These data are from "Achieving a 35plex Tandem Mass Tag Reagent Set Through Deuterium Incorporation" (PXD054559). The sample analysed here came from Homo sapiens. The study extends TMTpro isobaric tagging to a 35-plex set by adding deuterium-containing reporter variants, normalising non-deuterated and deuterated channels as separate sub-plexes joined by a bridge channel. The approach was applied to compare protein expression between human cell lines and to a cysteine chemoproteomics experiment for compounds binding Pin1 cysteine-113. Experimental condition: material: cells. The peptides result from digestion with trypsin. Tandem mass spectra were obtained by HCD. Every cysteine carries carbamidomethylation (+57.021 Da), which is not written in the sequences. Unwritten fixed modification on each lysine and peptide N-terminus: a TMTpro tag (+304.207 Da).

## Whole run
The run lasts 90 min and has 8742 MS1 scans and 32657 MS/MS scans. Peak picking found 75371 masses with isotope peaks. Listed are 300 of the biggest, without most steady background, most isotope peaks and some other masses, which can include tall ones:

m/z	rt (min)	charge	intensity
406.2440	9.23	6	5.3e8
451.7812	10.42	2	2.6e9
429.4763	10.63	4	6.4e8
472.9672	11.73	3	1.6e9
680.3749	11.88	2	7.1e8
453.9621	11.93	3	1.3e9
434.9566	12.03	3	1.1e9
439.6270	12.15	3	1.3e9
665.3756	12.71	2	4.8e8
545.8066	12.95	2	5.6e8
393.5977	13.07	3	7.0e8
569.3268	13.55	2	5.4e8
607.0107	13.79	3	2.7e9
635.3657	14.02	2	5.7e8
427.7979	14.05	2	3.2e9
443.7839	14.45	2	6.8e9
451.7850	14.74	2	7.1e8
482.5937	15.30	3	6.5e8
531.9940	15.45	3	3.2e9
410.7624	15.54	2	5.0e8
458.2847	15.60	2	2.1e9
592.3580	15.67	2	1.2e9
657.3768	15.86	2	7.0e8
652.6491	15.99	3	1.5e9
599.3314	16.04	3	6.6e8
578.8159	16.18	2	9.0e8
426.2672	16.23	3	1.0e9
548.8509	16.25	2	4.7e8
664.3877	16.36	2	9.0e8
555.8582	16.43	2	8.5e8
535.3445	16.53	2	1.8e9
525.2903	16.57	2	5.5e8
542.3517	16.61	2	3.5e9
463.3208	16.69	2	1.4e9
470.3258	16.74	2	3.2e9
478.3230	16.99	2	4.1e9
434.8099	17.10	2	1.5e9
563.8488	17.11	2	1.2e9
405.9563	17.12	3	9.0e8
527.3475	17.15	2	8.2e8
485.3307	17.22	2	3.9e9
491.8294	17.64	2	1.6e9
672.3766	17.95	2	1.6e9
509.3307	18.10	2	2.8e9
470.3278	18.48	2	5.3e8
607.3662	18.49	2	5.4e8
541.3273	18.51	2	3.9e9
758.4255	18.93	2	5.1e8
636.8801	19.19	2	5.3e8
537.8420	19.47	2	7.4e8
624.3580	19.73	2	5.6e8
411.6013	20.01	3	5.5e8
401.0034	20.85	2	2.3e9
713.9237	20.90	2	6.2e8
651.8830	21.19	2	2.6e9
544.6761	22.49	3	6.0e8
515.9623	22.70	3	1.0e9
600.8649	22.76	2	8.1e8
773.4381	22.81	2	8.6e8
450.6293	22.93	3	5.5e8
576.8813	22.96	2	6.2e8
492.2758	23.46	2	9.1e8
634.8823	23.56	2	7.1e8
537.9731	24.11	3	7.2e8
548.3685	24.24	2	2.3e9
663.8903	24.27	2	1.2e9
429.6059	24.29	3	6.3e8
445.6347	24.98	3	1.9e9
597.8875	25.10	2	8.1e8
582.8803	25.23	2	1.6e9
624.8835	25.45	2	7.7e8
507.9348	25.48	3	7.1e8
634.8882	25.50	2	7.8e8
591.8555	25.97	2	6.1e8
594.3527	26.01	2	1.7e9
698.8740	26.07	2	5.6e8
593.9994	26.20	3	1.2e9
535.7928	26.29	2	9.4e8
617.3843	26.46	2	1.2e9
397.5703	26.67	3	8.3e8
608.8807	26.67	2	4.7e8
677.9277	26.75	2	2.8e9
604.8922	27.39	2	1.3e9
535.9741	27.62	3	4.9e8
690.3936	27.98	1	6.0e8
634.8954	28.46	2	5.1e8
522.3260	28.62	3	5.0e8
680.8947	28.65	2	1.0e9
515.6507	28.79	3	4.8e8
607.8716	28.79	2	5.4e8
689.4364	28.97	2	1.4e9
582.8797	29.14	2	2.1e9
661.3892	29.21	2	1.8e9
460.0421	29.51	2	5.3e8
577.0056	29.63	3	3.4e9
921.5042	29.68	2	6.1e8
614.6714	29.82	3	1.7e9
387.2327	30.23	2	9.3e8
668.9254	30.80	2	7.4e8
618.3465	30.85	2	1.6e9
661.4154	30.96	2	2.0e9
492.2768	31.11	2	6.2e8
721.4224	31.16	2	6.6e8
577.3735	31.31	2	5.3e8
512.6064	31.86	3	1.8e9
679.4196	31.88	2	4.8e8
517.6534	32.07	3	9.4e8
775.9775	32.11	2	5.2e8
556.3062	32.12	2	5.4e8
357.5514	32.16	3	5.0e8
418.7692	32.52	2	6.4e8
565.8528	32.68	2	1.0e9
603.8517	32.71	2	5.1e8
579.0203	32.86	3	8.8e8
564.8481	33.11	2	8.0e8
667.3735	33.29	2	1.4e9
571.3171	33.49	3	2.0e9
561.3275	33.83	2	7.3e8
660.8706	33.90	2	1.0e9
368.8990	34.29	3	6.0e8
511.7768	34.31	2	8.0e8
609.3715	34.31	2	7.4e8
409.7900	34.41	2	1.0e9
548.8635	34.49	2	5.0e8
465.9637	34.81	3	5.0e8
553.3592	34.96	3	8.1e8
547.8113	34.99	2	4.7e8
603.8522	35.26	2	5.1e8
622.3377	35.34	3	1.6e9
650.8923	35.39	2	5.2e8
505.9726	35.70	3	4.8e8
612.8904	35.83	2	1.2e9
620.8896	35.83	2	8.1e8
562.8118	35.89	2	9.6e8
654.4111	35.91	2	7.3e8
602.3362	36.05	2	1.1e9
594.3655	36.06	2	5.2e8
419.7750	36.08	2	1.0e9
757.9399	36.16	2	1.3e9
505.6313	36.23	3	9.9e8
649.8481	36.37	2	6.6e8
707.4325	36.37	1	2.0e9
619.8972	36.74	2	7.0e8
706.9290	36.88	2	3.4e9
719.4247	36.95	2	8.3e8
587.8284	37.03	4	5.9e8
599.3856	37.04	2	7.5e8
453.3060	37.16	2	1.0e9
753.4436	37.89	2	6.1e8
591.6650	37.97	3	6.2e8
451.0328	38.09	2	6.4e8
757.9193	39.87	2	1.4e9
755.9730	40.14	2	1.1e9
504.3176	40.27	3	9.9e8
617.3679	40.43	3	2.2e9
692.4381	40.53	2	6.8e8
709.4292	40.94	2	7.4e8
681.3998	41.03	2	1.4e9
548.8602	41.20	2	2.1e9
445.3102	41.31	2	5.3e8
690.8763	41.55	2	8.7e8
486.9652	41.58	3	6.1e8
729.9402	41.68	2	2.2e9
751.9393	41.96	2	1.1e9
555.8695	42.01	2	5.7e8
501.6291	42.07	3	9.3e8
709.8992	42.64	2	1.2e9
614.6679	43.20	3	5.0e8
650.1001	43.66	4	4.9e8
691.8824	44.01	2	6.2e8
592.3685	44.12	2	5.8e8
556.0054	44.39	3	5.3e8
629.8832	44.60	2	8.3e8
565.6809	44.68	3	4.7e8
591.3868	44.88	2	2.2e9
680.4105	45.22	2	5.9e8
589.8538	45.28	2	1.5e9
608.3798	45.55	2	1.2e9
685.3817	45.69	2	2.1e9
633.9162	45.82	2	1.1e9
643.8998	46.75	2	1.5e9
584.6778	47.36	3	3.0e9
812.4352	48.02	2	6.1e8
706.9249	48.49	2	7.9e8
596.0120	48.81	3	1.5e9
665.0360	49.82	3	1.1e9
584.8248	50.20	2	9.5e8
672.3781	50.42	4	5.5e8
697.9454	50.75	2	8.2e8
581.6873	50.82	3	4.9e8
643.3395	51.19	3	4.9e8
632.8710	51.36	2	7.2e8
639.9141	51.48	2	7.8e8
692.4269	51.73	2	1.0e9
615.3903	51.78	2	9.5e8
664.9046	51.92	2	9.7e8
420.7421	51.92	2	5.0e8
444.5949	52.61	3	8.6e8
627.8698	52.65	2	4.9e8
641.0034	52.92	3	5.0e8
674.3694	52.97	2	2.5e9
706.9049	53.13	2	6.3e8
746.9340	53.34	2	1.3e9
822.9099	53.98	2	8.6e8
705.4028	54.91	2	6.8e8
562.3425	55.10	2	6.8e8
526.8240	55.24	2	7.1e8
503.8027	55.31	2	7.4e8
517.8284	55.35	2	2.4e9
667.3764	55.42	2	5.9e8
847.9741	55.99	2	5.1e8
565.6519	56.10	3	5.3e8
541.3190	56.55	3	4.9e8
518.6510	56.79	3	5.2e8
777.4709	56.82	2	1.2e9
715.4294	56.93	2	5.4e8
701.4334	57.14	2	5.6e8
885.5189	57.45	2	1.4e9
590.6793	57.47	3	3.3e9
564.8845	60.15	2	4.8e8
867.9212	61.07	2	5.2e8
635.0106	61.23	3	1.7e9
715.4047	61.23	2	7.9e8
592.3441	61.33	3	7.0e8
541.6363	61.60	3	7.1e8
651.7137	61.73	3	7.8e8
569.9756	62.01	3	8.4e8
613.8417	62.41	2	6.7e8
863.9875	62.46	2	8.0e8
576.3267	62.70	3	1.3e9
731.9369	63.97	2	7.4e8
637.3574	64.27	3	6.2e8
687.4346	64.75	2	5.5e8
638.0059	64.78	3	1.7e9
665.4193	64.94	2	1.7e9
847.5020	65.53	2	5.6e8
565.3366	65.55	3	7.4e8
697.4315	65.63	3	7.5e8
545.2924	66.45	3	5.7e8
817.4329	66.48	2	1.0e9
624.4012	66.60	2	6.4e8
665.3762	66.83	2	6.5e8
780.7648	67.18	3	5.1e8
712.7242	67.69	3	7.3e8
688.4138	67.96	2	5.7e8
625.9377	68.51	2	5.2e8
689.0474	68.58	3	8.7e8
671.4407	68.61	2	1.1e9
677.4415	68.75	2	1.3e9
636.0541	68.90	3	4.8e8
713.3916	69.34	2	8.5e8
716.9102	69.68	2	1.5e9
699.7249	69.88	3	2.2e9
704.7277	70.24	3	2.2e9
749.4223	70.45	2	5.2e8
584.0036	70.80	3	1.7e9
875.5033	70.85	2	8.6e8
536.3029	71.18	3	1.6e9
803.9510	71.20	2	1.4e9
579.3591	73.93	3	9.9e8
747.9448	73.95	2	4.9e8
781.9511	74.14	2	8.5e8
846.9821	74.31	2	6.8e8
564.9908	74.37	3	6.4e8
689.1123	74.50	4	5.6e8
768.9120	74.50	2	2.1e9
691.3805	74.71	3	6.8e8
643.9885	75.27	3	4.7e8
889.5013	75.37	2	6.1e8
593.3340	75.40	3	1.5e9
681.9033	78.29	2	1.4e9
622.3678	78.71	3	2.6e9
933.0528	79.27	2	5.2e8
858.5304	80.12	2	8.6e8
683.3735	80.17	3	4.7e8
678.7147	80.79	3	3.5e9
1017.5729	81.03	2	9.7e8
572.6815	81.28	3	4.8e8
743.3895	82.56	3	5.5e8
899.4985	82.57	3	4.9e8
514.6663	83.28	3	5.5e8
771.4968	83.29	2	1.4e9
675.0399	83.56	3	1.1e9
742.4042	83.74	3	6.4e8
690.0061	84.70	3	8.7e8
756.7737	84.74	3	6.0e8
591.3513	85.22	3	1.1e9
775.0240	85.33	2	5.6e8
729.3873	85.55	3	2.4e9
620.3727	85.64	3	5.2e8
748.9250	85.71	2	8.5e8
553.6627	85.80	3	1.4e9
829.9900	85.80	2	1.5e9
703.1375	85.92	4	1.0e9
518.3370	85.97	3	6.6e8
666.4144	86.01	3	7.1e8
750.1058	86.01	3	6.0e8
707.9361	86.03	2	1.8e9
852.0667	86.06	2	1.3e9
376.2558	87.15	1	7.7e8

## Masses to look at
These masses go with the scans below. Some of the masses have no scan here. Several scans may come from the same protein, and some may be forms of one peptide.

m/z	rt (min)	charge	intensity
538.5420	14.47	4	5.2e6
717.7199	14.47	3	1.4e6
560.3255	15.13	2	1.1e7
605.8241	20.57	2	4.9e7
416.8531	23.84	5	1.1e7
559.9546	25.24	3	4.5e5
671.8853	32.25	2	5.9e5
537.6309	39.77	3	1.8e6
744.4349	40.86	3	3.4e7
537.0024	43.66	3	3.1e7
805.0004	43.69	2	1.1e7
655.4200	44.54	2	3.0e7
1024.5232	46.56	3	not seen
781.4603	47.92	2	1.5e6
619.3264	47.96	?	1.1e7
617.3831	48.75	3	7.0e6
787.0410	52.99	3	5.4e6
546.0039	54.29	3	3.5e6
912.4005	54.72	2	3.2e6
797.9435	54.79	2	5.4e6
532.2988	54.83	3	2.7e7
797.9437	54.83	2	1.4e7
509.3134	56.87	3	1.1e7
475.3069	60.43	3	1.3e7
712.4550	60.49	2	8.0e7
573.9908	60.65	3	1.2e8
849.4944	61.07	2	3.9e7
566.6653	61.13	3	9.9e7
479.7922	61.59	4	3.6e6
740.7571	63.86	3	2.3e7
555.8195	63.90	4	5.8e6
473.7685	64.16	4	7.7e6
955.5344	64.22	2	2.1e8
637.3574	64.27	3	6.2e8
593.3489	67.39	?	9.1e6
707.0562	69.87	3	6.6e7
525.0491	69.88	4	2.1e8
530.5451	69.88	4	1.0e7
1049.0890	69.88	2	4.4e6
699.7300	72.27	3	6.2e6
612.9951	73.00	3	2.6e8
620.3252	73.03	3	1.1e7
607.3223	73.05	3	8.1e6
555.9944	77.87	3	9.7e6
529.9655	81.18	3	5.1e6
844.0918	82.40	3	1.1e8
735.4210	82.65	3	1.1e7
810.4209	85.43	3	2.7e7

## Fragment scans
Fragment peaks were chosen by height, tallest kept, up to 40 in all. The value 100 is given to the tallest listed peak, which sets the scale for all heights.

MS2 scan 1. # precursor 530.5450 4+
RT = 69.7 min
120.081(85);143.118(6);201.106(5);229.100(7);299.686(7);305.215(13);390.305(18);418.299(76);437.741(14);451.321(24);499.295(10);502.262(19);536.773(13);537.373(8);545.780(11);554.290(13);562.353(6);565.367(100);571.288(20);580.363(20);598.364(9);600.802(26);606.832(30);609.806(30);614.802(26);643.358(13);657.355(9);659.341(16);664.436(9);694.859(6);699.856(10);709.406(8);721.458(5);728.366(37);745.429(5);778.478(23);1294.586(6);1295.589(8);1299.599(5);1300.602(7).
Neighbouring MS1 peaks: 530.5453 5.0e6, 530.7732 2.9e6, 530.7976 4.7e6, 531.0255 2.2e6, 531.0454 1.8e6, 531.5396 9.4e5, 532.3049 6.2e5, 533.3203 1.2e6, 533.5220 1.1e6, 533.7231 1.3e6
Rank 1: IFVGGLSPDTPEEK, carrying a sodium ion in place of a proton (+21.982 Da) at an undetermined site (90%)
What each peak is:
451.321	y1
580.363	y2
709.406	y3
571.288	y7^2
614.802	y8^2
699.856	y10^2
728.366	y11^2
418.299	b1
565.367	b2
664.436	b3
721.458	b4
778.478	b5
562.353	y2-H2O
390.305	a1
537.373	a2
120.081	immonium F
305.215	cleaved tag

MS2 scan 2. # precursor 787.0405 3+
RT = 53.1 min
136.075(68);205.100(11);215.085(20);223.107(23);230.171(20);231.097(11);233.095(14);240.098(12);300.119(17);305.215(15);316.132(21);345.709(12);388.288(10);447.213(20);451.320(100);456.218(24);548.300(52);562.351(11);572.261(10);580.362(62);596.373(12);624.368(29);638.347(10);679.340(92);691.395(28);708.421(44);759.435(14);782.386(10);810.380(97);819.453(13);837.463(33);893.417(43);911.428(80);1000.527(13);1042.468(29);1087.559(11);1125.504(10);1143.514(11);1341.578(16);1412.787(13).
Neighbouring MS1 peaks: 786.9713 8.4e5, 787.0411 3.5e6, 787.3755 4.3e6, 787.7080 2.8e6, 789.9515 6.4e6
Rank 1: NEMMTMTESYEQEK (99%)
What each peak is:
451.320	y1
580.362	y2
708.421	y3
837.463	y4
1000.527	y5
1087.559	y6
548.300	b2
679.340	b3
810.380	b4
911.428	b5
1042.468	b6
1143.514	b7
562.351	y2-H2O
691.395	y3-NH3
345.709	y3-H2O^2
819.453	y4-H2O
893.417	b5-H2O
1125.504	b7-H2O
1341.578	b9-H2O
782.386	a4
205.100	internal MT-CO
215.085	internal MT-H2O
231.097	internal TE
233.095	internal MT
136.075	immonium Y
305.215	cleaved tag

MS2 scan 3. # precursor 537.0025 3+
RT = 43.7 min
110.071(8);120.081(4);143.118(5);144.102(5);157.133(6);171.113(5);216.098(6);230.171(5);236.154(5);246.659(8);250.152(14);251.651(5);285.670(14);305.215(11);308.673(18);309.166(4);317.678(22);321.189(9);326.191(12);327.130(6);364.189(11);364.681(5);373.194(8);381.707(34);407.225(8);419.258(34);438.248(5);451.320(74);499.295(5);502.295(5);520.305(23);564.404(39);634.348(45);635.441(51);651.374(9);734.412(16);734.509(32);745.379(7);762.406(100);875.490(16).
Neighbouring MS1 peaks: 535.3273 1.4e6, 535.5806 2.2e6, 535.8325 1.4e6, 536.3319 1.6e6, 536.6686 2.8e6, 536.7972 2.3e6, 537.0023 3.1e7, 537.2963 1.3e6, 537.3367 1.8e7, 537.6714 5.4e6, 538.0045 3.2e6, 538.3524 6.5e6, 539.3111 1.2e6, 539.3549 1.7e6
Rank 1: NTNQIVAIK (99%)
What each peak is:
451.320	y1
564.404	y2
635.441	y3
734.509	y4
419.258	b1
520.305	b2
634.348	b3
762.406	b4
875.490	b5
502.295	b2-H2O
745.379	b4-NH3
734.412	a4
143.118	internal VA-CO
171.113	internal VA
216.098	internal TN
305.215	cleaved tag

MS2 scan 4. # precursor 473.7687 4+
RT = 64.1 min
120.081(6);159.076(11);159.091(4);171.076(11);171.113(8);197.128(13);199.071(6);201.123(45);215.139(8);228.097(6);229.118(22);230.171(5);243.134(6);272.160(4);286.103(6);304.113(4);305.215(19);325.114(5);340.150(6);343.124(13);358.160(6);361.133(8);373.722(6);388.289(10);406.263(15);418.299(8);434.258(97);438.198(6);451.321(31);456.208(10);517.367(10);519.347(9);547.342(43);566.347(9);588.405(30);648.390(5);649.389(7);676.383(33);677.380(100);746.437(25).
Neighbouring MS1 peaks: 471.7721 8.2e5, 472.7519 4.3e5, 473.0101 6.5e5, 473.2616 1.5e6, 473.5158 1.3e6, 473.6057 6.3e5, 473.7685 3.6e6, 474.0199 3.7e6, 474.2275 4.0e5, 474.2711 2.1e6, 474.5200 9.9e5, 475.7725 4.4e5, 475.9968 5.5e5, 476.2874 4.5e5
Rank 1: EIEIDIEPT[Dehydrated]DK (85%)
What each peak is:
451.321	y1
566.347	y2
649.389	y3
746.437	y4
373.722	y4^2
434.258	b1
547.342	b2
676.383	b3
406.263	a1
519.347	a2
648.390	a3
171.076	internal T[Dehydrated]D-CO
199.071	internal T[Dehydrated]D
201.123	internal ID-CO
215.139	internal IE-CO
229.118	internal ID
243.134	internal IE
340.150	internal EID-H2O
358.160	internal EID
305.215	cleaved tag

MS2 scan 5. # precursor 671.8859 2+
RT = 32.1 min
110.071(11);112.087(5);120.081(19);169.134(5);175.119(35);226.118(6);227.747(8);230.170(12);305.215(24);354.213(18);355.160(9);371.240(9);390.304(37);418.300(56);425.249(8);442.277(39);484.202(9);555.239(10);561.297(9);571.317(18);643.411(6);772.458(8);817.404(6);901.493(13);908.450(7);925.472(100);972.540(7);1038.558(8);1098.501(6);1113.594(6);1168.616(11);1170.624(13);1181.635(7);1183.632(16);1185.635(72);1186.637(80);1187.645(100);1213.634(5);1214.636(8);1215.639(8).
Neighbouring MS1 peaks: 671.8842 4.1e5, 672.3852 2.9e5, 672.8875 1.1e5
Rank 1: LPGAEEAPVR (99%)
What each peak is:
175.119	y1
371.240	y3
442.277	y4
571.317	y5
925.472	y9
418.300	b1
643.411	b4
772.458	b5
901.493	b6
972.540	b7
354.213	y3-NH3
425.249	y4-NH3
908.450	y9-NH3
390.304	a1
226.118	internal PGA
355.160	internal PGAE
484.202	internal PGAEE
555.239	internal PGAEEA
112.087	immonium R-NH3
305.215	cleaved tag

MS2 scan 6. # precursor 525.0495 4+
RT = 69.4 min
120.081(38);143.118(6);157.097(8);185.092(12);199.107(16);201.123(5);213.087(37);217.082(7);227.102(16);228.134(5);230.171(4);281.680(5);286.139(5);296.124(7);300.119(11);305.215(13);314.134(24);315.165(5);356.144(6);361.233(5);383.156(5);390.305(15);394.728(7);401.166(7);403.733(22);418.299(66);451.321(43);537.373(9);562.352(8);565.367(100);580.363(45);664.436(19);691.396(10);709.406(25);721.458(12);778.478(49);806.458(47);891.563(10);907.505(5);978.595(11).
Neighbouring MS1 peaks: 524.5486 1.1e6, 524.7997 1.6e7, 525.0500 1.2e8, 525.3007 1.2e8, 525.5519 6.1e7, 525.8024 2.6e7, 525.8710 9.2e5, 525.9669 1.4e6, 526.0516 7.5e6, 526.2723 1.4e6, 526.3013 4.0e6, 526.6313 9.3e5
Relative to scan 1, this peptide measures about 21.98 Da lighter. Recurring here: that scan's b1, b2, b3, b4, b5, y1, y2 and y3.
Rank 1: IFVGGLSPDTPEEK (99%)
What each peak is:
451.321	y1
580.363	y2
709.406	y3
806.458	y4
403.733	y4^2
907.505	y5
418.299	b1
565.367	b2
664.436	b3
721.458	b4
778.478	b5
891.563	b6
978.595	b7
562.352	y2-H2O
281.680	y2-H2O^2
691.396	y3-H2O
394.728	y4-H2O^2
390.305	a1
537.373	a2
157.097	internal VG
185.092	internal SP
199.107	internal TP
201.123	internal LS
213.087	internal PD
217.082	internal DT
227.102	internal PE
228.134	internal GGL
296.124	internal PDT-H2O
300.119	internal SPD
314.134	internal PDT
315.165	internal GGLS
356.144	internal PEE
401.166	internal SPDT
120.081	immonium F
305.215	cleaved tag

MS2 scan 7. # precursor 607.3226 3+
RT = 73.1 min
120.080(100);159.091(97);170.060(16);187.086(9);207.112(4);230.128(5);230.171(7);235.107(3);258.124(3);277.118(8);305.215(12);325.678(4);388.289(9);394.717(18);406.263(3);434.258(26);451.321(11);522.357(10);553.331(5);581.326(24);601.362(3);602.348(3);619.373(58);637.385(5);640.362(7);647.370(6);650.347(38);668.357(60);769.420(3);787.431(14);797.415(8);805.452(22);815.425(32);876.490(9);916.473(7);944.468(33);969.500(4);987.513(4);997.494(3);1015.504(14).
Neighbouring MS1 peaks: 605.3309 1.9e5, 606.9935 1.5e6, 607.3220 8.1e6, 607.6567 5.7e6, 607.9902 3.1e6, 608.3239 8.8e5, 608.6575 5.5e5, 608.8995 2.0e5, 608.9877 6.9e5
Rank 1: EFSFEAWN[Ammonia-loss]AK (75%)
What each peak is:
451.321	y1
522.357	y2
619.373	y3
805.452	y4
876.490	y5
434.258	b1
581.326	b2
668.357	b3
815.425	b4
944.468	b5
1015.504	b6
601.362	y3-H2O
602.348	y3-NH3
394.717	y4-NH3^2
987.513	y6-H2O
650.347	b3-H2O
797.415	b4-H2O
997.494	b6-H2O
406.263	a1
553.331	a2
640.362	a3
787.431	a4
916.473	a5
207.112	internal FS-CO
230.128	internal AW-CO
235.107	internal FS
258.124	internal AW
277.118	internal FE
120.080	immonium F
159.091	immonium W
305.215	cleaved tag

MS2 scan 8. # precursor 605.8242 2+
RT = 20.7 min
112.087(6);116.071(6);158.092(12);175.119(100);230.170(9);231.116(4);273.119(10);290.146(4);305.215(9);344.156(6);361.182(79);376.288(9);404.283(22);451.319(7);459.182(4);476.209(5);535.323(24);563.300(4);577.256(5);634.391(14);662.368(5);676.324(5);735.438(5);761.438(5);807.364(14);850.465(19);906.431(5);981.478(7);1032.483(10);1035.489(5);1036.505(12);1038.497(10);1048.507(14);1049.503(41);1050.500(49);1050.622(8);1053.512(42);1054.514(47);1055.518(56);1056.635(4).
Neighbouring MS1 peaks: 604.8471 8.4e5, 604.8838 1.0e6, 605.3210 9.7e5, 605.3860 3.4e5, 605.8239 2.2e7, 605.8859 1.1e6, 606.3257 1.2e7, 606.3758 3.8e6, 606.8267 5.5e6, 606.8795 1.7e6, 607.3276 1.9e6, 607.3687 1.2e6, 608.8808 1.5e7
Rank 1: VMVTDADR (99%)
What each peak is:
175.119	y1
290.146	y2
361.182	y3
476.209	y4
577.256	y5
676.324	y6
807.364	y7
404.283	b1
535.323	b2
634.391	b3
735.438	b4
850.465	b5
158.092	y1-NH3
273.119	y2-NH3
344.156	y3-NH3
459.182	y4-NH3
376.288	a1
231.116	internal MV
112.087	immonium R-NH3
305.215	cleaved tag

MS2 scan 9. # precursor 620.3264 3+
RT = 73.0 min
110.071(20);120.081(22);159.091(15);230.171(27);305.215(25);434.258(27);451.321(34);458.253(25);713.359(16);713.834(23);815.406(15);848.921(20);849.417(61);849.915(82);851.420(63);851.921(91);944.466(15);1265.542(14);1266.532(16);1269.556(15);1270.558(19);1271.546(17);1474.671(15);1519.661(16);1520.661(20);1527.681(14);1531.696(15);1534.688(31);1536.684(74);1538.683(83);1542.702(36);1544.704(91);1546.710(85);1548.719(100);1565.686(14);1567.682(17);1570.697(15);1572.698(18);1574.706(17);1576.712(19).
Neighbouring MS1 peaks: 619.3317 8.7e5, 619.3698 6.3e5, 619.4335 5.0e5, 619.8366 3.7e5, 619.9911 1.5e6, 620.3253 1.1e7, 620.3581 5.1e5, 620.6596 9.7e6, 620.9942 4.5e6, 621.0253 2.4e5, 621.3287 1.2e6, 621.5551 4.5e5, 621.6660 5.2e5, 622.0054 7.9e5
Rank 1: unknown

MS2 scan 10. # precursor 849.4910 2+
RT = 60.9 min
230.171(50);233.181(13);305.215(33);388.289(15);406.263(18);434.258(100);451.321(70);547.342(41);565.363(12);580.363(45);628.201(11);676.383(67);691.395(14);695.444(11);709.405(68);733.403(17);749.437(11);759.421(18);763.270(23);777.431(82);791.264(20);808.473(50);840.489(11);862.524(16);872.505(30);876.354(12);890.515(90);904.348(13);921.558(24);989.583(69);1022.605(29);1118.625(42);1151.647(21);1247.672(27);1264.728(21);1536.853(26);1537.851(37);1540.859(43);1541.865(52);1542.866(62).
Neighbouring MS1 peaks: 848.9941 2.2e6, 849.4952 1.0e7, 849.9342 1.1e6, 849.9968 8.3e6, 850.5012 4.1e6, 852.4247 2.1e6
Rank 1: EIETLVEEK (99%)
What each peak is:
451.321	y1
580.363	y2
709.405	y3
808.473	y4
921.558	y5
1022.605	y6
1151.647	y7
1264.728	y8
434.258	b1
547.342	b2
676.383	b3
777.431	b4
890.515	b5
989.583	b6
1118.625	b7
1247.672	b8
691.395	y3-H2O
759.421	b4-H2O
872.505	b5-H2O
406.263	a1
749.437	a4
862.524	a5
840.489	p-H2O^2
305.215	cleaved tag

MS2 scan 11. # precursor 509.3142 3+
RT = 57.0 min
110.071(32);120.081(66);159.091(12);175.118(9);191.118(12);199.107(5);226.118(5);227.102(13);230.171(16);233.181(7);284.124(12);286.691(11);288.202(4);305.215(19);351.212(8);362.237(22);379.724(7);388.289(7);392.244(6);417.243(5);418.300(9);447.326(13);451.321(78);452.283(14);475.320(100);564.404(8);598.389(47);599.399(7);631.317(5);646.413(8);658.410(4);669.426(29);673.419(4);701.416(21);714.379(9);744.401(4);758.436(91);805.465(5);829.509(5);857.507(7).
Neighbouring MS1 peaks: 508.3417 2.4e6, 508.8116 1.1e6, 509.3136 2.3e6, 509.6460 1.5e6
Rank 1: GLPEGVAFK (99%)
What each peak is:
451.321	y1
598.389	y2
669.426	y3
362.237	b1
475.320	b2
701.416	b4
758.436	b5
857.507	b6
447.326	a2
673.419	a4
829.509	a6
199.107	internal PE-CO
227.102	internal PE
284.124	internal PEG
120.081	immonium F
305.215	cleaved tag

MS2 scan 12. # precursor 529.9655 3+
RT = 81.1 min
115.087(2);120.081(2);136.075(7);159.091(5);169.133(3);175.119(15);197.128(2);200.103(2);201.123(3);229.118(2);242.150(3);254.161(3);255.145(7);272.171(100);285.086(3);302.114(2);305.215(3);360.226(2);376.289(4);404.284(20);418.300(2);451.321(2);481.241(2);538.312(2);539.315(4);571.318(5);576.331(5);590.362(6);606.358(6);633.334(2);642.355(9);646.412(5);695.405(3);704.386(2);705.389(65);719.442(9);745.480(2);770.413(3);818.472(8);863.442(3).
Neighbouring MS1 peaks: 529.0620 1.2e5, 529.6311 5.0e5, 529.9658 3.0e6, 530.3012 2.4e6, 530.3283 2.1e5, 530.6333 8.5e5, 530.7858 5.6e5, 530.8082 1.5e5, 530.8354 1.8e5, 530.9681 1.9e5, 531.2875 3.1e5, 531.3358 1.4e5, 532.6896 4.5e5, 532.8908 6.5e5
Rank 1: VWDLQAALDPR (99%)
What each peak is:
175.119	y1
272.171	y2
571.318	y5
642.355	y6
770.413	y7
404.284	b1
590.362	b2
705.389	b3
818.472	b4
254.161	y2-H2O
255.145	y2-NH3
376.289	a1
200.103	internal QA
201.123	internal DL-CO
229.118	internal DL
242.150	internal LQ
302.114	internal WD
159.091	immonium W
305.215	cleaved tag

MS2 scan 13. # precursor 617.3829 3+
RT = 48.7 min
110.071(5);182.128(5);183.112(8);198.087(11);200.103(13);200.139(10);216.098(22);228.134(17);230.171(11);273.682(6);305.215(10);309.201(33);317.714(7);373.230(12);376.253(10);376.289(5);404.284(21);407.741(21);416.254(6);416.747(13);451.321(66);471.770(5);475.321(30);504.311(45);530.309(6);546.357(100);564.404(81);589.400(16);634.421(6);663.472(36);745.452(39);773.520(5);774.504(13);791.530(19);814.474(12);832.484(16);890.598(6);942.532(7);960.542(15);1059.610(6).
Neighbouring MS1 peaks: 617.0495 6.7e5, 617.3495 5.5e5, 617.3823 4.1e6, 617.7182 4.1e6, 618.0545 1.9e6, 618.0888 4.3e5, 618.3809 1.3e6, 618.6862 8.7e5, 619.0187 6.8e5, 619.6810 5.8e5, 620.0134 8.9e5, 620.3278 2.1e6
Rank 1: VAAAQSQVQVLK (99%)
What each peak is:
451.321	y1
564.404	y2
663.472	y3
791.530	y4
890.598	y5
404.284	b1
475.321	b2
546.357	b3
745.452	b5
832.484	b6
960.542	b7
1059.610	b8
773.520	y4-H2O
774.504	y4-NH3
814.474	b6-H2O
942.532	b7-H2O
376.289	a1
198.087	internal QS-H2O
200.103	internal AQ
200.139	internal QV-CO
216.098	internal QS
228.134	internal QV
305.215	cleaved tag

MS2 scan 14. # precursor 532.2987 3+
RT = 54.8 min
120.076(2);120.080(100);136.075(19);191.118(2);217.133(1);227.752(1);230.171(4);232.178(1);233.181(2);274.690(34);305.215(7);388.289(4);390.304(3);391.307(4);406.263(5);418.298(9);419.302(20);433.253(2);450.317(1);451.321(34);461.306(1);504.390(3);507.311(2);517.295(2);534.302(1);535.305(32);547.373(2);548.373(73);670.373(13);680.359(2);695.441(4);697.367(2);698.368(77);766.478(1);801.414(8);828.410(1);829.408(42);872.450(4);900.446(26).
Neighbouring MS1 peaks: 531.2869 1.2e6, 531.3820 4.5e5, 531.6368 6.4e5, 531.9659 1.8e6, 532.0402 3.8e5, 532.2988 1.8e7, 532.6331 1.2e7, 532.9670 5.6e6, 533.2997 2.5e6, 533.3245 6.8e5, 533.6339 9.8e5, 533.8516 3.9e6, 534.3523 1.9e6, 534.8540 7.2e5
Rank 1: TEYMAFPK (99%)
What each peak is:
451.321	y1
548.373	y2
274.690	y2^2
695.441	y3
766.478	y4
406.263	b1
535.305	b2
698.368	b3
829.408	b4
900.446	b5
517.295	b2-H2O
680.359	b3-H2O
507.311	a2
670.373	a3
801.414	a4
872.450	a5
120.080	immonium F
136.075	immonium Y
305.215	cleaved tag

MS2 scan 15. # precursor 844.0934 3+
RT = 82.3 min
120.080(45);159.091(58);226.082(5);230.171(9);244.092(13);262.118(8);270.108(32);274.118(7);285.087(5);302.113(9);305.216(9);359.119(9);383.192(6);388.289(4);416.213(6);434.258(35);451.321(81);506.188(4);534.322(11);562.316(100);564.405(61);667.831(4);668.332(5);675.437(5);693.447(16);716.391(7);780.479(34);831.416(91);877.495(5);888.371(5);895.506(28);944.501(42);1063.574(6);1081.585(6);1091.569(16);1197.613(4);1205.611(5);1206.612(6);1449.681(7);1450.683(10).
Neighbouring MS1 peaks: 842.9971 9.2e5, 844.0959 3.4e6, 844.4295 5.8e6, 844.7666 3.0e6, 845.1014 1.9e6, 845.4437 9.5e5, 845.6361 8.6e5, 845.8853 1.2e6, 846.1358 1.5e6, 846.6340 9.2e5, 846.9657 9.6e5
Rank 1: EQPGDLFNEDWDSELK (99%)
What each peak is:
451.321	y1
564.405	y2
693.447	y3
780.479	y4
895.506	y5
1081.585	y6
434.258	b1
562.316	b2
716.391	b4
831.416	b5
944.501	b6
1091.569	b7
1205.611	b8
1449.681	b10
675.437	y3-H2O
877.495	y5-H2O
1063.574	y6-H2O
534.322	a2
226.082	internal NE-H2O
244.092	internal NE
262.118	internal FN
270.108	internal PGD
274.118	internal DW-CO
302.113	internal DW
359.119	internal NED
383.192	internal PGDL
506.188	internal FNED
120.080	immonium F
159.091	immonium W
305.216	cleaved tag
1206.612	b8 M+1
1450.683	b10 M+1

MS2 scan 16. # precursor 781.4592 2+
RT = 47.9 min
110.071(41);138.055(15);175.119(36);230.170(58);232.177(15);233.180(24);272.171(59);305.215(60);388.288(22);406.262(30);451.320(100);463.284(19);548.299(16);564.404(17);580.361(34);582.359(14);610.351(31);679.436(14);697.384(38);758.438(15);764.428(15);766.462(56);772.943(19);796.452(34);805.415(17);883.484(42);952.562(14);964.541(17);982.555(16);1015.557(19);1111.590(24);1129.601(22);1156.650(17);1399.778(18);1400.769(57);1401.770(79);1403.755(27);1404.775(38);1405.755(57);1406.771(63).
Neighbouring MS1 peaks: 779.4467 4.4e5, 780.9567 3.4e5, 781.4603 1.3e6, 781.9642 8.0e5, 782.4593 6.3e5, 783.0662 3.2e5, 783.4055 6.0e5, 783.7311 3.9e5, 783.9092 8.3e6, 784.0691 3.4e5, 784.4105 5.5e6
Rank 1: TGFSVSVEK (99%)
What each peak is:
451.320	y1
580.361	y2
679.436	y3
766.462	y4
952.562	y6
1156.650	y8
406.262	b1
463.284	b2
610.351	b3
697.384	b4
796.452	b5
883.484	b6
982.555	b7
1111.590	b8
964.541	b7-H2O
582.359	a3
772.943	p-NH3^2
305.215	cleaved tag

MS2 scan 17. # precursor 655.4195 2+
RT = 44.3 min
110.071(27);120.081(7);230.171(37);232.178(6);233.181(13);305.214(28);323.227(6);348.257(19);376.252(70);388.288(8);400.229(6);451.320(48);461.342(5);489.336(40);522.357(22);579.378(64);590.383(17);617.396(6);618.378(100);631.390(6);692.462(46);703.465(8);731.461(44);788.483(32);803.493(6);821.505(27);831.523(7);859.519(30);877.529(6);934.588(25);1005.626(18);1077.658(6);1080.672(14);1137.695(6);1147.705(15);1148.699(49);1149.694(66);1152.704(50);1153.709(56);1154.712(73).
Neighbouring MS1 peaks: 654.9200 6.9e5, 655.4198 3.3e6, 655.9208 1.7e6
Rank 1: ALELGAK (85%); or ALEIGAK (10%)
These differ only by I and L, which have the same mass.
What each peak is under the best match:
451.320	y1
522.357	y2
579.378	y3
692.462	y4
821.505	y5
934.588	y6
376.252	b1
489.336	b2
618.378	b3
731.461	b4
788.483	b5
859.519	b6
803.493	y5-H2O
348.257	a1
461.342	a2
590.383	a3
703.465	a4
831.523	a6
305.214	cleaved tag

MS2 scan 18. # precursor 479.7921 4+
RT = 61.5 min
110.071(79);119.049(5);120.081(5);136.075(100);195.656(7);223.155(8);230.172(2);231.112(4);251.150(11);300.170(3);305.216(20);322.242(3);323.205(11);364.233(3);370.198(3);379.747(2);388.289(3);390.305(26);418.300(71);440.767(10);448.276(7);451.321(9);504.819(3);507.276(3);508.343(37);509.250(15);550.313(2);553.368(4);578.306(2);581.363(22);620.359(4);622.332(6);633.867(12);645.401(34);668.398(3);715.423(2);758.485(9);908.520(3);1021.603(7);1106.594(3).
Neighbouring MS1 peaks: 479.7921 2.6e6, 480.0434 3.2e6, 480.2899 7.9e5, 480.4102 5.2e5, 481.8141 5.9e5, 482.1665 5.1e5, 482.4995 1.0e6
Rank 1: IYPT[Dehydrated]FLHLHGK (85%)
What each peak is:
451.321	y1
508.343	y2
645.401	y3
323.205	y3^2
758.485	y4
379.747	y4^2
448.276	y5^2
504.819	y6^2
668.398	y9^2
418.300	b1
581.363	b2
908.520	b5
1021.603	b6
390.305	a1
553.368	a2
223.155	internal LH-CO
231.112	internal T[Dehydrated]F
251.150	internal LH
364.233	internal LHL
578.306	internal PT[Dehydrated]FLH
110.071	immonium H
120.081	immonium F
136.075	immonium Y
305.216	cleaved tag

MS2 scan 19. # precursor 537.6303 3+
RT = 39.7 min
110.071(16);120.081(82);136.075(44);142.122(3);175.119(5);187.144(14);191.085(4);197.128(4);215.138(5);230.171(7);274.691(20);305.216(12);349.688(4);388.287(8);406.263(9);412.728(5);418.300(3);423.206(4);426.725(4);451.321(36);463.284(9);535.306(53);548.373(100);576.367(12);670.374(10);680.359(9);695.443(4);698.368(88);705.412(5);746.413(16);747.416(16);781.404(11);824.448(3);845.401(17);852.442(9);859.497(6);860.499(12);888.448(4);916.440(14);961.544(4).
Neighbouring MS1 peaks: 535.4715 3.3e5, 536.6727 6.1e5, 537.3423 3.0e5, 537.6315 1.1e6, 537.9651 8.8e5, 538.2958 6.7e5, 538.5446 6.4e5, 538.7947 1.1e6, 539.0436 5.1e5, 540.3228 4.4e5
Against scan 14, the neutral mass is about 15.99 Da heavier. Shared peaks include scan 14's b1, b2, b3, y1, y2, y2^2 and y3. Shifted by that mass: that scan's b4 to 845.401, b5 to 916.440.
Rank 1: TEYM[Oxidation]AFPK (99%)
What each peak is:
451.321	y1
548.373	y2
274.691	y2^2
695.443	y3
406.263	b1
535.306	b2
698.368	b3
845.401	b4
916.440	b5
680.359	b3-H2O
781.404	b4-CH4SO
852.442	b5-CH4SO
670.374	a3
888.448	a5
120.081	immonium F
136.075	immonium Y
305.216	cleaved tag

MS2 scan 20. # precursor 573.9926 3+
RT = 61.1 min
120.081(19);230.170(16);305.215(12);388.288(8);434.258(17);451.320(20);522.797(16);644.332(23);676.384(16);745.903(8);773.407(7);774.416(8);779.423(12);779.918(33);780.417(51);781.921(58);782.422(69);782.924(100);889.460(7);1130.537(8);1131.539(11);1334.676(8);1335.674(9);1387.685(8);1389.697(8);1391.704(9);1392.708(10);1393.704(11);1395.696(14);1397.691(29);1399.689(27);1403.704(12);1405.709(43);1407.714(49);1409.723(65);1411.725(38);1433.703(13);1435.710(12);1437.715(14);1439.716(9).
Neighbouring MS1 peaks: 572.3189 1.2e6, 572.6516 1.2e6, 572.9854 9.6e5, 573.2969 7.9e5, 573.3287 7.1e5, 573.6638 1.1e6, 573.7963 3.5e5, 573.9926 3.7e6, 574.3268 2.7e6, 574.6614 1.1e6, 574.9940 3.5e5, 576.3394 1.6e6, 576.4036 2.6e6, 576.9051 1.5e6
Rank 1: unknown

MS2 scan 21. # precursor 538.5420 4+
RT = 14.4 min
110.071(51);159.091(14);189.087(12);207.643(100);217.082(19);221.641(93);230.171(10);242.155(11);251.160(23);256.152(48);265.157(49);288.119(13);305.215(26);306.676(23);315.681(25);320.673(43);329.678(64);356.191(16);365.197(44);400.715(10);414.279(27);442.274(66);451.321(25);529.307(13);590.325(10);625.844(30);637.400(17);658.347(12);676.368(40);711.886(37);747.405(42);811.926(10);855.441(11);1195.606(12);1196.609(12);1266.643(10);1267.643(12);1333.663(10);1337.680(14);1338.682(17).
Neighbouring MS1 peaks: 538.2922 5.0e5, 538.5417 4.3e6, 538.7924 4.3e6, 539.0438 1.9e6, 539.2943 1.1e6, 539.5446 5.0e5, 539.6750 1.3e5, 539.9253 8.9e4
Rank 1: HSEAATAQREEWK (99%)
What each peak is:
451.321	y1
637.400	y2
590.325	y6^2
625.844	y7^2
676.368	y8^2
711.886	y9^2
747.405	y10^2
811.926	y11^2
855.441	y12^2
442.274	b1
221.641	b1^2
529.307	b2
265.157	b2^2
658.347	b3
329.678	b3^2
365.197	b4^2
400.715	b5^2
256.152	b2-H2O^2
320.673	b3-H2O^2
356.191	b4-H2O^2
414.279	a1
189.087	internal SE-CO
217.082	internal SE
288.119	internal SEA
110.071	immonium H
159.091	immonium W
305.215	cleaved tag

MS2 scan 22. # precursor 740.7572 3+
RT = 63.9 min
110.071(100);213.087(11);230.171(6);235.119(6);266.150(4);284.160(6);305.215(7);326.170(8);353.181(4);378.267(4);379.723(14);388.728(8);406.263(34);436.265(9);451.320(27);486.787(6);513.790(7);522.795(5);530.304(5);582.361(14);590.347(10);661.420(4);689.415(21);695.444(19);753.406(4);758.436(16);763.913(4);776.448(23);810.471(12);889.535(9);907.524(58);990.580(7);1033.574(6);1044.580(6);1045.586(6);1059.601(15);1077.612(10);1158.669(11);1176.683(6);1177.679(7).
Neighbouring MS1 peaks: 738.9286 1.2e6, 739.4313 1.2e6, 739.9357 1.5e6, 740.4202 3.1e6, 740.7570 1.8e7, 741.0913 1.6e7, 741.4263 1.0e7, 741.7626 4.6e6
Rank 1: TPSVSLTSVHPDLMK (99%)
What each peak is:
451.320	y1
582.361	y2
695.444	y3
810.471	y4
907.524	y5
1044.580	y6
522.795	y6^2
406.263	b1
590.347	b3
689.415	b4
776.448	b5
889.535	b6
990.580	b7
1077.612	b8
1176.683	b9
513.790	y6-H2O^2
758.436	b5-H2O
1059.601	b8-H2O
1158.669	b9-H2O
378.267	a1
661.420	a4
213.087	internal PD
235.119	internal HP
266.150	internal PSV-H2O
284.160	internal PSV
326.170	internal PDL
110.071	immonium H
305.215	cleaved tag
1045.586	y6 M+1
1177.679	b9 M+1

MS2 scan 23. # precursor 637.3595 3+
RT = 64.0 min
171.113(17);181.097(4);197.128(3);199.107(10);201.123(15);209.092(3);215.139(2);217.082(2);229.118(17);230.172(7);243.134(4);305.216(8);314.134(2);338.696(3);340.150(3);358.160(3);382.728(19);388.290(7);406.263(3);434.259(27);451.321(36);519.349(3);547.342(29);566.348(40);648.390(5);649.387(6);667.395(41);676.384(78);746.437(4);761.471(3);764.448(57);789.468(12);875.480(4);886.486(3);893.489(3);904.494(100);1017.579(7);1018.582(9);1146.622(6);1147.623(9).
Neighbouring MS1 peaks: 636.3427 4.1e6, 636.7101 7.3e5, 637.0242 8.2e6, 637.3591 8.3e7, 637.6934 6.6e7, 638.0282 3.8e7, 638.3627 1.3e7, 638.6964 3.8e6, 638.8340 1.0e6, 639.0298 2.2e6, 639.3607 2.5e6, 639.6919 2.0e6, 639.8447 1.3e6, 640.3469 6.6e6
Against scan 4, this peptide measures about 18.01 Da heavier. Shared peaks include that scan's b1, b2, b3, y1 and y2. Moved by the same mass, divided by the ion's charge: that scan's y3 to 667.395, y4 to 764.448, y4^2 to 382.728.
Rank 1: EIEIDIEPTDK (99%)
What each peak is:
451.321	y1
566.348	y2
667.395	y3
764.448	y4
382.728	y4^2
893.489	y5
434.259	b1
547.342	b2
676.384	b3
789.468	b4
904.494	b5
1017.579	b6
1146.622	b7
649.387	y3-H2O
746.437	y4-H2O
875.480	y5-H2O
886.486	b5-H2O
406.263	a1
519.349	a2
648.390	a3
761.471	a4
171.113	internal PT-CO
181.097	internal PT-H2O
199.107	internal PT
201.123	internal ID-CO
215.139	internal IE-CO
217.082	internal TD
229.118	internal ID
243.134	internal IE
314.134	internal PTD
340.150	internal EID-H2O
358.160	internal EID
305.216	cleaved tag
1147.623	b7 M+1

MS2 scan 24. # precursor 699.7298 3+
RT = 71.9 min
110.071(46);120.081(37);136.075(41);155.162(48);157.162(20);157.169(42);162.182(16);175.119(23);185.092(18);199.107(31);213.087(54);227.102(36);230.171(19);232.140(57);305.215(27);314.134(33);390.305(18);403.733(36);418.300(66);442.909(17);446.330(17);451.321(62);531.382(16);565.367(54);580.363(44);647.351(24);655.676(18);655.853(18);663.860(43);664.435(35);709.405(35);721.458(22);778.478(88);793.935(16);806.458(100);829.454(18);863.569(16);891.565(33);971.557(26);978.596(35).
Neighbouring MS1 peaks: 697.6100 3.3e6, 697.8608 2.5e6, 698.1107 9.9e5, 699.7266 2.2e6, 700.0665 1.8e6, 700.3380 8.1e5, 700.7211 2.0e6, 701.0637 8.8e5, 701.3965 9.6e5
The same neutral mass as scan 6, at another charge, but 2 min later. The peaks in common include that scan's b5, b6, b7, y1, y2, y3, y4 and y4^2.
Rank 1: IFVGGLSPDTPEEK (99%)
What each peak is:
451.321	y1
580.363	y2
709.405	y3
806.458	y4
403.733	y4^2
418.300	b1
565.367	b2
664.435	b3
721.458	b4
778.478	b5
891.565	b6
978.596	b7
390.305	a1
863.569	a6
185.092	internal SP
199.107	internal TP
213.087	internal PD
227.102	internal PE
314.134	internal PDT
120.081	immonium F
305.215	cleaved tag

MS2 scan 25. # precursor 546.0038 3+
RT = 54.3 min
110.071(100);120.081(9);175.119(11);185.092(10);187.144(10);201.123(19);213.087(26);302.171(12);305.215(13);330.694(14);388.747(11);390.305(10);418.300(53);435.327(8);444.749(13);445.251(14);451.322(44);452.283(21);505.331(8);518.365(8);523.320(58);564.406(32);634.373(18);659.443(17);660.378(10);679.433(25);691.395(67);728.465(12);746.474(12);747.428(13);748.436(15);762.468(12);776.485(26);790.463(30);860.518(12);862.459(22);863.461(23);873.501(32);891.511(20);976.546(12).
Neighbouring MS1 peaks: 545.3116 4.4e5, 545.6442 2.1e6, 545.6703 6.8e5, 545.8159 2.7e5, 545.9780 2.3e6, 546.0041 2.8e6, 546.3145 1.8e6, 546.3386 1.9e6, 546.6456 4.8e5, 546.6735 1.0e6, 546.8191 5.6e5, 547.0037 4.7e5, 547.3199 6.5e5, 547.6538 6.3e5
Rank 1: LQISNPDLK (99%)
What each peak is:
451.322	y1
564.406	y2
679.433	y3
776.485	y4
388.747	y4^2
418.300	b1
659.443	b3
746.474	b4
860.518	b5
873.501	y5-NH3
728.465	b4-H2O
390.305	a1
518.365	a2
305.215	cleaved tag

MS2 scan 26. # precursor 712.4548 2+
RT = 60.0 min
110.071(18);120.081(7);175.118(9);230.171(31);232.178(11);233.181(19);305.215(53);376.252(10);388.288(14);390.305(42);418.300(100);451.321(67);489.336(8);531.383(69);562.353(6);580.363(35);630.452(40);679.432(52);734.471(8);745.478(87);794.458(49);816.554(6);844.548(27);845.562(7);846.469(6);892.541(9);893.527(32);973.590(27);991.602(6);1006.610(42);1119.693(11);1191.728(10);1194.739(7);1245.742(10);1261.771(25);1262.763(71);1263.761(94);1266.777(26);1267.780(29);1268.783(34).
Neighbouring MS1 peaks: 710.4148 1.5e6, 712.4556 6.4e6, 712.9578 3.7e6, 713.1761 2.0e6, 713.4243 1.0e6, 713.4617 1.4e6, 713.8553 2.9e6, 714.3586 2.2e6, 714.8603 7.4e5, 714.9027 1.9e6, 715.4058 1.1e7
Rank 1: ILVDVEK (99%)
What each peak is:
451.321	y1
580.363	y2
679.432	y3
794.458	y4
893.527	y5
1006.610	y6
418.300	b1
531.383	b2
630.452	b3
745.478	b4
844.548	b5
973.590	b6
562.353	y2-H2O
390.305	a1
816.554	a5
305.215	cleaved tag

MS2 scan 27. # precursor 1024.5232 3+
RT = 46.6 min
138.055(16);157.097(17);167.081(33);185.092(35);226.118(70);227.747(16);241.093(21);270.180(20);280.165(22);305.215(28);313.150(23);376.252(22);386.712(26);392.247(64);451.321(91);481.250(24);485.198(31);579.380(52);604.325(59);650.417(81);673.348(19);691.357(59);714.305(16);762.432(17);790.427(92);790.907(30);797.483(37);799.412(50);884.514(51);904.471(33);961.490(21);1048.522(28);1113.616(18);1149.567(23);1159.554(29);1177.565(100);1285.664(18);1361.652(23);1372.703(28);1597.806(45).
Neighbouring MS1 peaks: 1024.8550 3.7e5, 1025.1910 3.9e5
Rank 1: SPDSVNGSEPSIPQSGDTQSFAQK (99%)
What each peak is:
451.321	y1
579.380	y2
650.417	y3
797.483	y4
884.514	y5
1113.616	y7
1285.664	y9
1372.703	y10
1597.806	y12
799.412	y12^2
392.247	b1
604.325	b3
691.357	b4
790.427	b5
904.471	b6
961.490	b7
1048.522	b8
1177.565	b9
1361.652	b11
673.348	b4-H2O
1159.554	b9-H2O
762.432	a5
1149.567	a9
157.097	internal PS-CO
167.081	internal PS-H2O
185.092	internal PS
226.118	internal PQ
313.150	internal PQS
485.198	internal PQSGD
305.215	cleaved tag

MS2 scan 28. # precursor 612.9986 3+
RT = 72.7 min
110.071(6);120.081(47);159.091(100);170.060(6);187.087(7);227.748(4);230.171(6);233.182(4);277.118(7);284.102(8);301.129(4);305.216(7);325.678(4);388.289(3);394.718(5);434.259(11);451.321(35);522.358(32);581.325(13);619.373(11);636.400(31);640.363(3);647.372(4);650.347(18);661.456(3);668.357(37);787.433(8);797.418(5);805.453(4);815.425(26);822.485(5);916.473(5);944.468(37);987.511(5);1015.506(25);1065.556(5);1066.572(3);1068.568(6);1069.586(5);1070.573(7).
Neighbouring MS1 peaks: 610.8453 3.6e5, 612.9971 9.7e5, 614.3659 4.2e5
Rank 1: EFSFEAWNAK (99%)
What each peak is:
451.321	y1
522.358	y2
636.400	y3
822.485	y4
434.259	b1
581.325	b2
668.357	b3
815.425	b4
944.468	b5
1015.506	b6
619.373	y3-NH3
805.453	y4-NH3
650.347	b3-H2O
797.418	b4-H2O
640.363	a3
787.433	a4
916.473	a5
987.511	a6
277.118	internal FE
301.129	internal WN
120.081	immonium F
159.091	immonium W
305.216	cleaved tag

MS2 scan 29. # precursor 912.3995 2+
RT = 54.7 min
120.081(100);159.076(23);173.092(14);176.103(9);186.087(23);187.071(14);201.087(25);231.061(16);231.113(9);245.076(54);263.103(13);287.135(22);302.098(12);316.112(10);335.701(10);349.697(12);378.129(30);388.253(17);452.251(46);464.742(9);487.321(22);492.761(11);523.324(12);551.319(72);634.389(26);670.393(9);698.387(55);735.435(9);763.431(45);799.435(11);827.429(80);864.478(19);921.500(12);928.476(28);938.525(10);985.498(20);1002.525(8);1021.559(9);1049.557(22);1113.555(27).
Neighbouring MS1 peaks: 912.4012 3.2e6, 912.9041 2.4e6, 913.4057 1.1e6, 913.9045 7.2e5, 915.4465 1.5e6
Rank 1: M[Oxidation]VFETGQFDDAED (99%)
What each peak is:
452.251	b1
551.319	b2
698.387	b3
827.429	b4
928.476	b5
985.498	b6
1113.555	b7
245.076	y2-H2O
316.112	y3-H2O
487.321	b2-CH4SO
634.389	b3-CH4SO
763.431	b4-CH4SO
864.478	b5-CH4SO
921.500	b6-CH4SO
1049.557	b7-CH4SO
523.324	a2
670.393	a3
799.435	a4
159.076	internal TG
173.092	internal AE-CO
186.087	internal GQ
187.071	internal DA
201.087	internal AE
231.061	internal DD
263.103	internal FD
287.135	internal TGQ
302.098	internal DDA
378.129	internal FDD
120.081	immonium F

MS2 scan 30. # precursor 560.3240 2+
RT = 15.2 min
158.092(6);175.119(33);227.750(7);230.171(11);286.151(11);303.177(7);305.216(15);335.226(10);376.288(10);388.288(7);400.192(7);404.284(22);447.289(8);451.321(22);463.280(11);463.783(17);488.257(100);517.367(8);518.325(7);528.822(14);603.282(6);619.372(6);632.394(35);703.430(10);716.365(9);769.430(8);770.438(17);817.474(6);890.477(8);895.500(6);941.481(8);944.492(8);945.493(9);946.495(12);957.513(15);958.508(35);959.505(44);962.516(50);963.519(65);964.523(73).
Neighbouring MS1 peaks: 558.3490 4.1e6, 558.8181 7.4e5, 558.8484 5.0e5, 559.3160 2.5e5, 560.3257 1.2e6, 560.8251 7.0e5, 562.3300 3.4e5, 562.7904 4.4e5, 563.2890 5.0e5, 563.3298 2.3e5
Rank 1: VIDANQR (99%)
What each peak is:
175.119	y1
303.177	y2
488.257	y4
603.282	y5
716.365	y6
404.284	b1
517.367	b2
632.394	b3
703.430	b4
817.474	b5
158.092	y1-NH3
286.151	y2-NH3
400.192	y3-NH3
376.288	a1
305.216	cleaved tag

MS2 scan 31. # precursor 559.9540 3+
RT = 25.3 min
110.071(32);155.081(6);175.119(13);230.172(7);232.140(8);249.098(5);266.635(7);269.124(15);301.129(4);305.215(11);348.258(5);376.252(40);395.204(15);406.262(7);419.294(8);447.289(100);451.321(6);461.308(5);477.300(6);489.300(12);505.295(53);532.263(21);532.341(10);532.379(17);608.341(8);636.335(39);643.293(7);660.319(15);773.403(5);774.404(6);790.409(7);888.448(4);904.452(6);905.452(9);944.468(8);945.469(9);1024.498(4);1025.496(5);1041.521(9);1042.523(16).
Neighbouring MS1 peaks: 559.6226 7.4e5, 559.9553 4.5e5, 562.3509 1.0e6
Rank 1: AEMPGNLQHYGR picked at isotope +1 (90%)
What each peak is:
175.119	y1
232.140	y2
395.204	y3
532.263	y4
266.635	y4^2
660.319	y5
773.403	y6
944.468	y8
1041.521	y9
376.252	b1
505.295	b2
636.335	b3
790.409	b5
904.452	b6
643.293	y5-NH3
1024.498	y9-NH3
348.258	a1
477.300	a2
608.341	a3
155.081	internal PG
269.124	internal PGN
301.129	internal HY
110.071	immonium H
305.215	cleaved tag
774.404	y6 M+1
905.452	b6 M+1
945.469	y8 M+1
1025.496	y9-NH3 M+1
1042.523	y9 M+1

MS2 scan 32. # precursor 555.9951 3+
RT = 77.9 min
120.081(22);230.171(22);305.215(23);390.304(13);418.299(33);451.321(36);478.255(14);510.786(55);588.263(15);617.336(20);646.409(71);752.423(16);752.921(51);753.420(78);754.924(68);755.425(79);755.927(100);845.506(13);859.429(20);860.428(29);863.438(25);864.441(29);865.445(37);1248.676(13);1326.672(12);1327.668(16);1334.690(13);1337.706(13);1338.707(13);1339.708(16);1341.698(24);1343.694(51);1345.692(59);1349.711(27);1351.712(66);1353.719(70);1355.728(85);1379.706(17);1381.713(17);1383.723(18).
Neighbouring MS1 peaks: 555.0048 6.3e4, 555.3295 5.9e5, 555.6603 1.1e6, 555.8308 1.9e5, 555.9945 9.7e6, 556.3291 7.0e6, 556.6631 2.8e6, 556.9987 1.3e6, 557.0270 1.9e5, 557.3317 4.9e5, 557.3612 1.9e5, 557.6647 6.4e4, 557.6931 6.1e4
Rank 1: no confident match

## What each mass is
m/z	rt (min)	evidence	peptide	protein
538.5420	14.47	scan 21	HSEAATAQREEWK	HNRNPD
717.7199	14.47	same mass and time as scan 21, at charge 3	HSEAATAQREEWK	HNRNPD
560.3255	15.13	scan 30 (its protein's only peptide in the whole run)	VIDANQR	OSBPL6 (rests on one peptide)
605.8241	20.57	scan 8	VMVTDADR	GTF2I
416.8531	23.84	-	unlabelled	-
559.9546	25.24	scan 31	AEMPGNLQHYGR picked at isotope +1	CCZ1
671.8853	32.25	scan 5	LPGAEEAPVR	KIF7
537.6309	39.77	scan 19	TEYM[Oxidation]AFPK	PCM1
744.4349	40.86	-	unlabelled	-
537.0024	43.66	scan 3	NTNQIVAIK	CDK7
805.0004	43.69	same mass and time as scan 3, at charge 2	NTNQIVAIK	CDK7
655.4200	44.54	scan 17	ALELGAK	XRCC1 (or a close relative)
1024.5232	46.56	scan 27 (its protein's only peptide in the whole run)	SPDSVNGSEPSIPQSGDTQSFAQK	GOLGA4 (rests on one peptide)
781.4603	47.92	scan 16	TGFSVSVEK	PCM1
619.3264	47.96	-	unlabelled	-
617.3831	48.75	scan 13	VAAAQSQVQVLK	KIF7
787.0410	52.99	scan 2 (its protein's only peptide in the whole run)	NEMMTMTESYEQEK	SPDL1 (rests on one peptide)
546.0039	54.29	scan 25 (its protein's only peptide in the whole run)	LQISNPDLK	IRF5 (rests on one peptide)
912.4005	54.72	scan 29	M[Oxidation]VFETGQFDDAED	COPRS
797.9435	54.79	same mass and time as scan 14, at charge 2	TEYMAFPK	PCM1
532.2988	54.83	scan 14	TEYMAFPK	PCM1
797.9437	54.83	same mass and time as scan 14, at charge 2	TEYMAFPK	PCM1
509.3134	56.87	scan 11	GLPEGVAFK	GTF2I
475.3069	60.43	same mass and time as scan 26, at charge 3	ILVDVEK	PYGB
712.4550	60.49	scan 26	ILVDVEK	PYGB
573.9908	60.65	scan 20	unlabelled	-
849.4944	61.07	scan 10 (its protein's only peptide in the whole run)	EIETLVEEK	P3H1 (rests on one peptide)
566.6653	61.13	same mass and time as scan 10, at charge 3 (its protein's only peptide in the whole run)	EIETLVEEK	P3H1 (rests on one peptide)
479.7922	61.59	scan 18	IYPT[Dehydrated]FLHLHGK	SSRP1
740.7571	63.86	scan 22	TPSVSLTSVHPDLMK	CCZ1
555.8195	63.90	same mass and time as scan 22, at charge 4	TPSVSLTSVHPDLMK	CCZ1
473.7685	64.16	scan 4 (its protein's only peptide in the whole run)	EIEIDIEPT[Dehydrated]DK	NEDD8 (rests on one peptide)
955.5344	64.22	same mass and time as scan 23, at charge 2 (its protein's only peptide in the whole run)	EIEIDIEPTDK	NEDD8 (rests on one peptide)
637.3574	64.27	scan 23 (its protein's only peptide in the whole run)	EIEIDIEPTDK	NEDD8 (rests on one peptide)
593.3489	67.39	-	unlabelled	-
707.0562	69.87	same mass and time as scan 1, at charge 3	IFVGGLSPDTPEEK with a sodium ion in place of a proton (+21.982 Da) (unlocalised)	HNRNPD
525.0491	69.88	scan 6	IFVGGLSPDTPEEK	HNRNPD
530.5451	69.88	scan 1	IFVGGLSPDTPEEK plus a sodium ion in place of a proton (+21.982 Da), site not determined	HNRNPD
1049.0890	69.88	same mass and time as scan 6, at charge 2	IFVGGLSPDTPEEK	HNRNPD
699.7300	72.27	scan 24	IFVGGLSPDTPEEK	HNRNPD
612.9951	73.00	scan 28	EFSFEAWNAK	GTF2I
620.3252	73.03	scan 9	unlabelled	-
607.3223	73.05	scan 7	EFSFEAWN[Ammonia-loss]AK (uncertain)	GTF2I, if the peptide is right
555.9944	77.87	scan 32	unlabelled	-
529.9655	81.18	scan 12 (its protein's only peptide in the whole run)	VWDLQAALDPR	FBXW11 (rests on one peptide)
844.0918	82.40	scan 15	EQPGDLFNEDWDSELK	COPRS
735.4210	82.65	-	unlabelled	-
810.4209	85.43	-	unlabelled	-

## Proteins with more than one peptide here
- Scans 1, 6, 21 and 24: 2 peptides of Heterogeneous nuclear ribonucleoprotein D0 (HNRNPD, Q14103). These scans cover residues 86-98 and 184-197 of its 355 residues.
- Scans 5 and 13: 2 peptides of Kinesin-like protein KIF7 (KIF7, Q2M1P5). These scans cover residues 8-17 and 790-801 of its 1343 residues.
- Scans 8, 11 and 28: 3 peptides of General transcription factor II-I (GTF2I, P78347). These scans cover residues 152-160, 199-206 and 720-729 of its 998 residues. Scan 7 may belong here too.
- Scans 14, 16 and 19: 2 peptides of Pericentriolar material 1 protein (PCM1, Q15154). These scans cover residues 1174-1181 and 1226-1234 of its 2024 residues.
- Scans 15 and 29: 2 peptides of Coordinator of PRMT5 and differentiation stimulator (COPRS, Q9NQ92). These scans cover residues 106-121 and 172-184 of its 184 residues.
- Scans 22 and 31: 2 peptides of Vacuolar fusion protein CCZ1 homolog (CCZ1, P86791). These scans cover residues 270-281 and 397-411 of its 482 residues.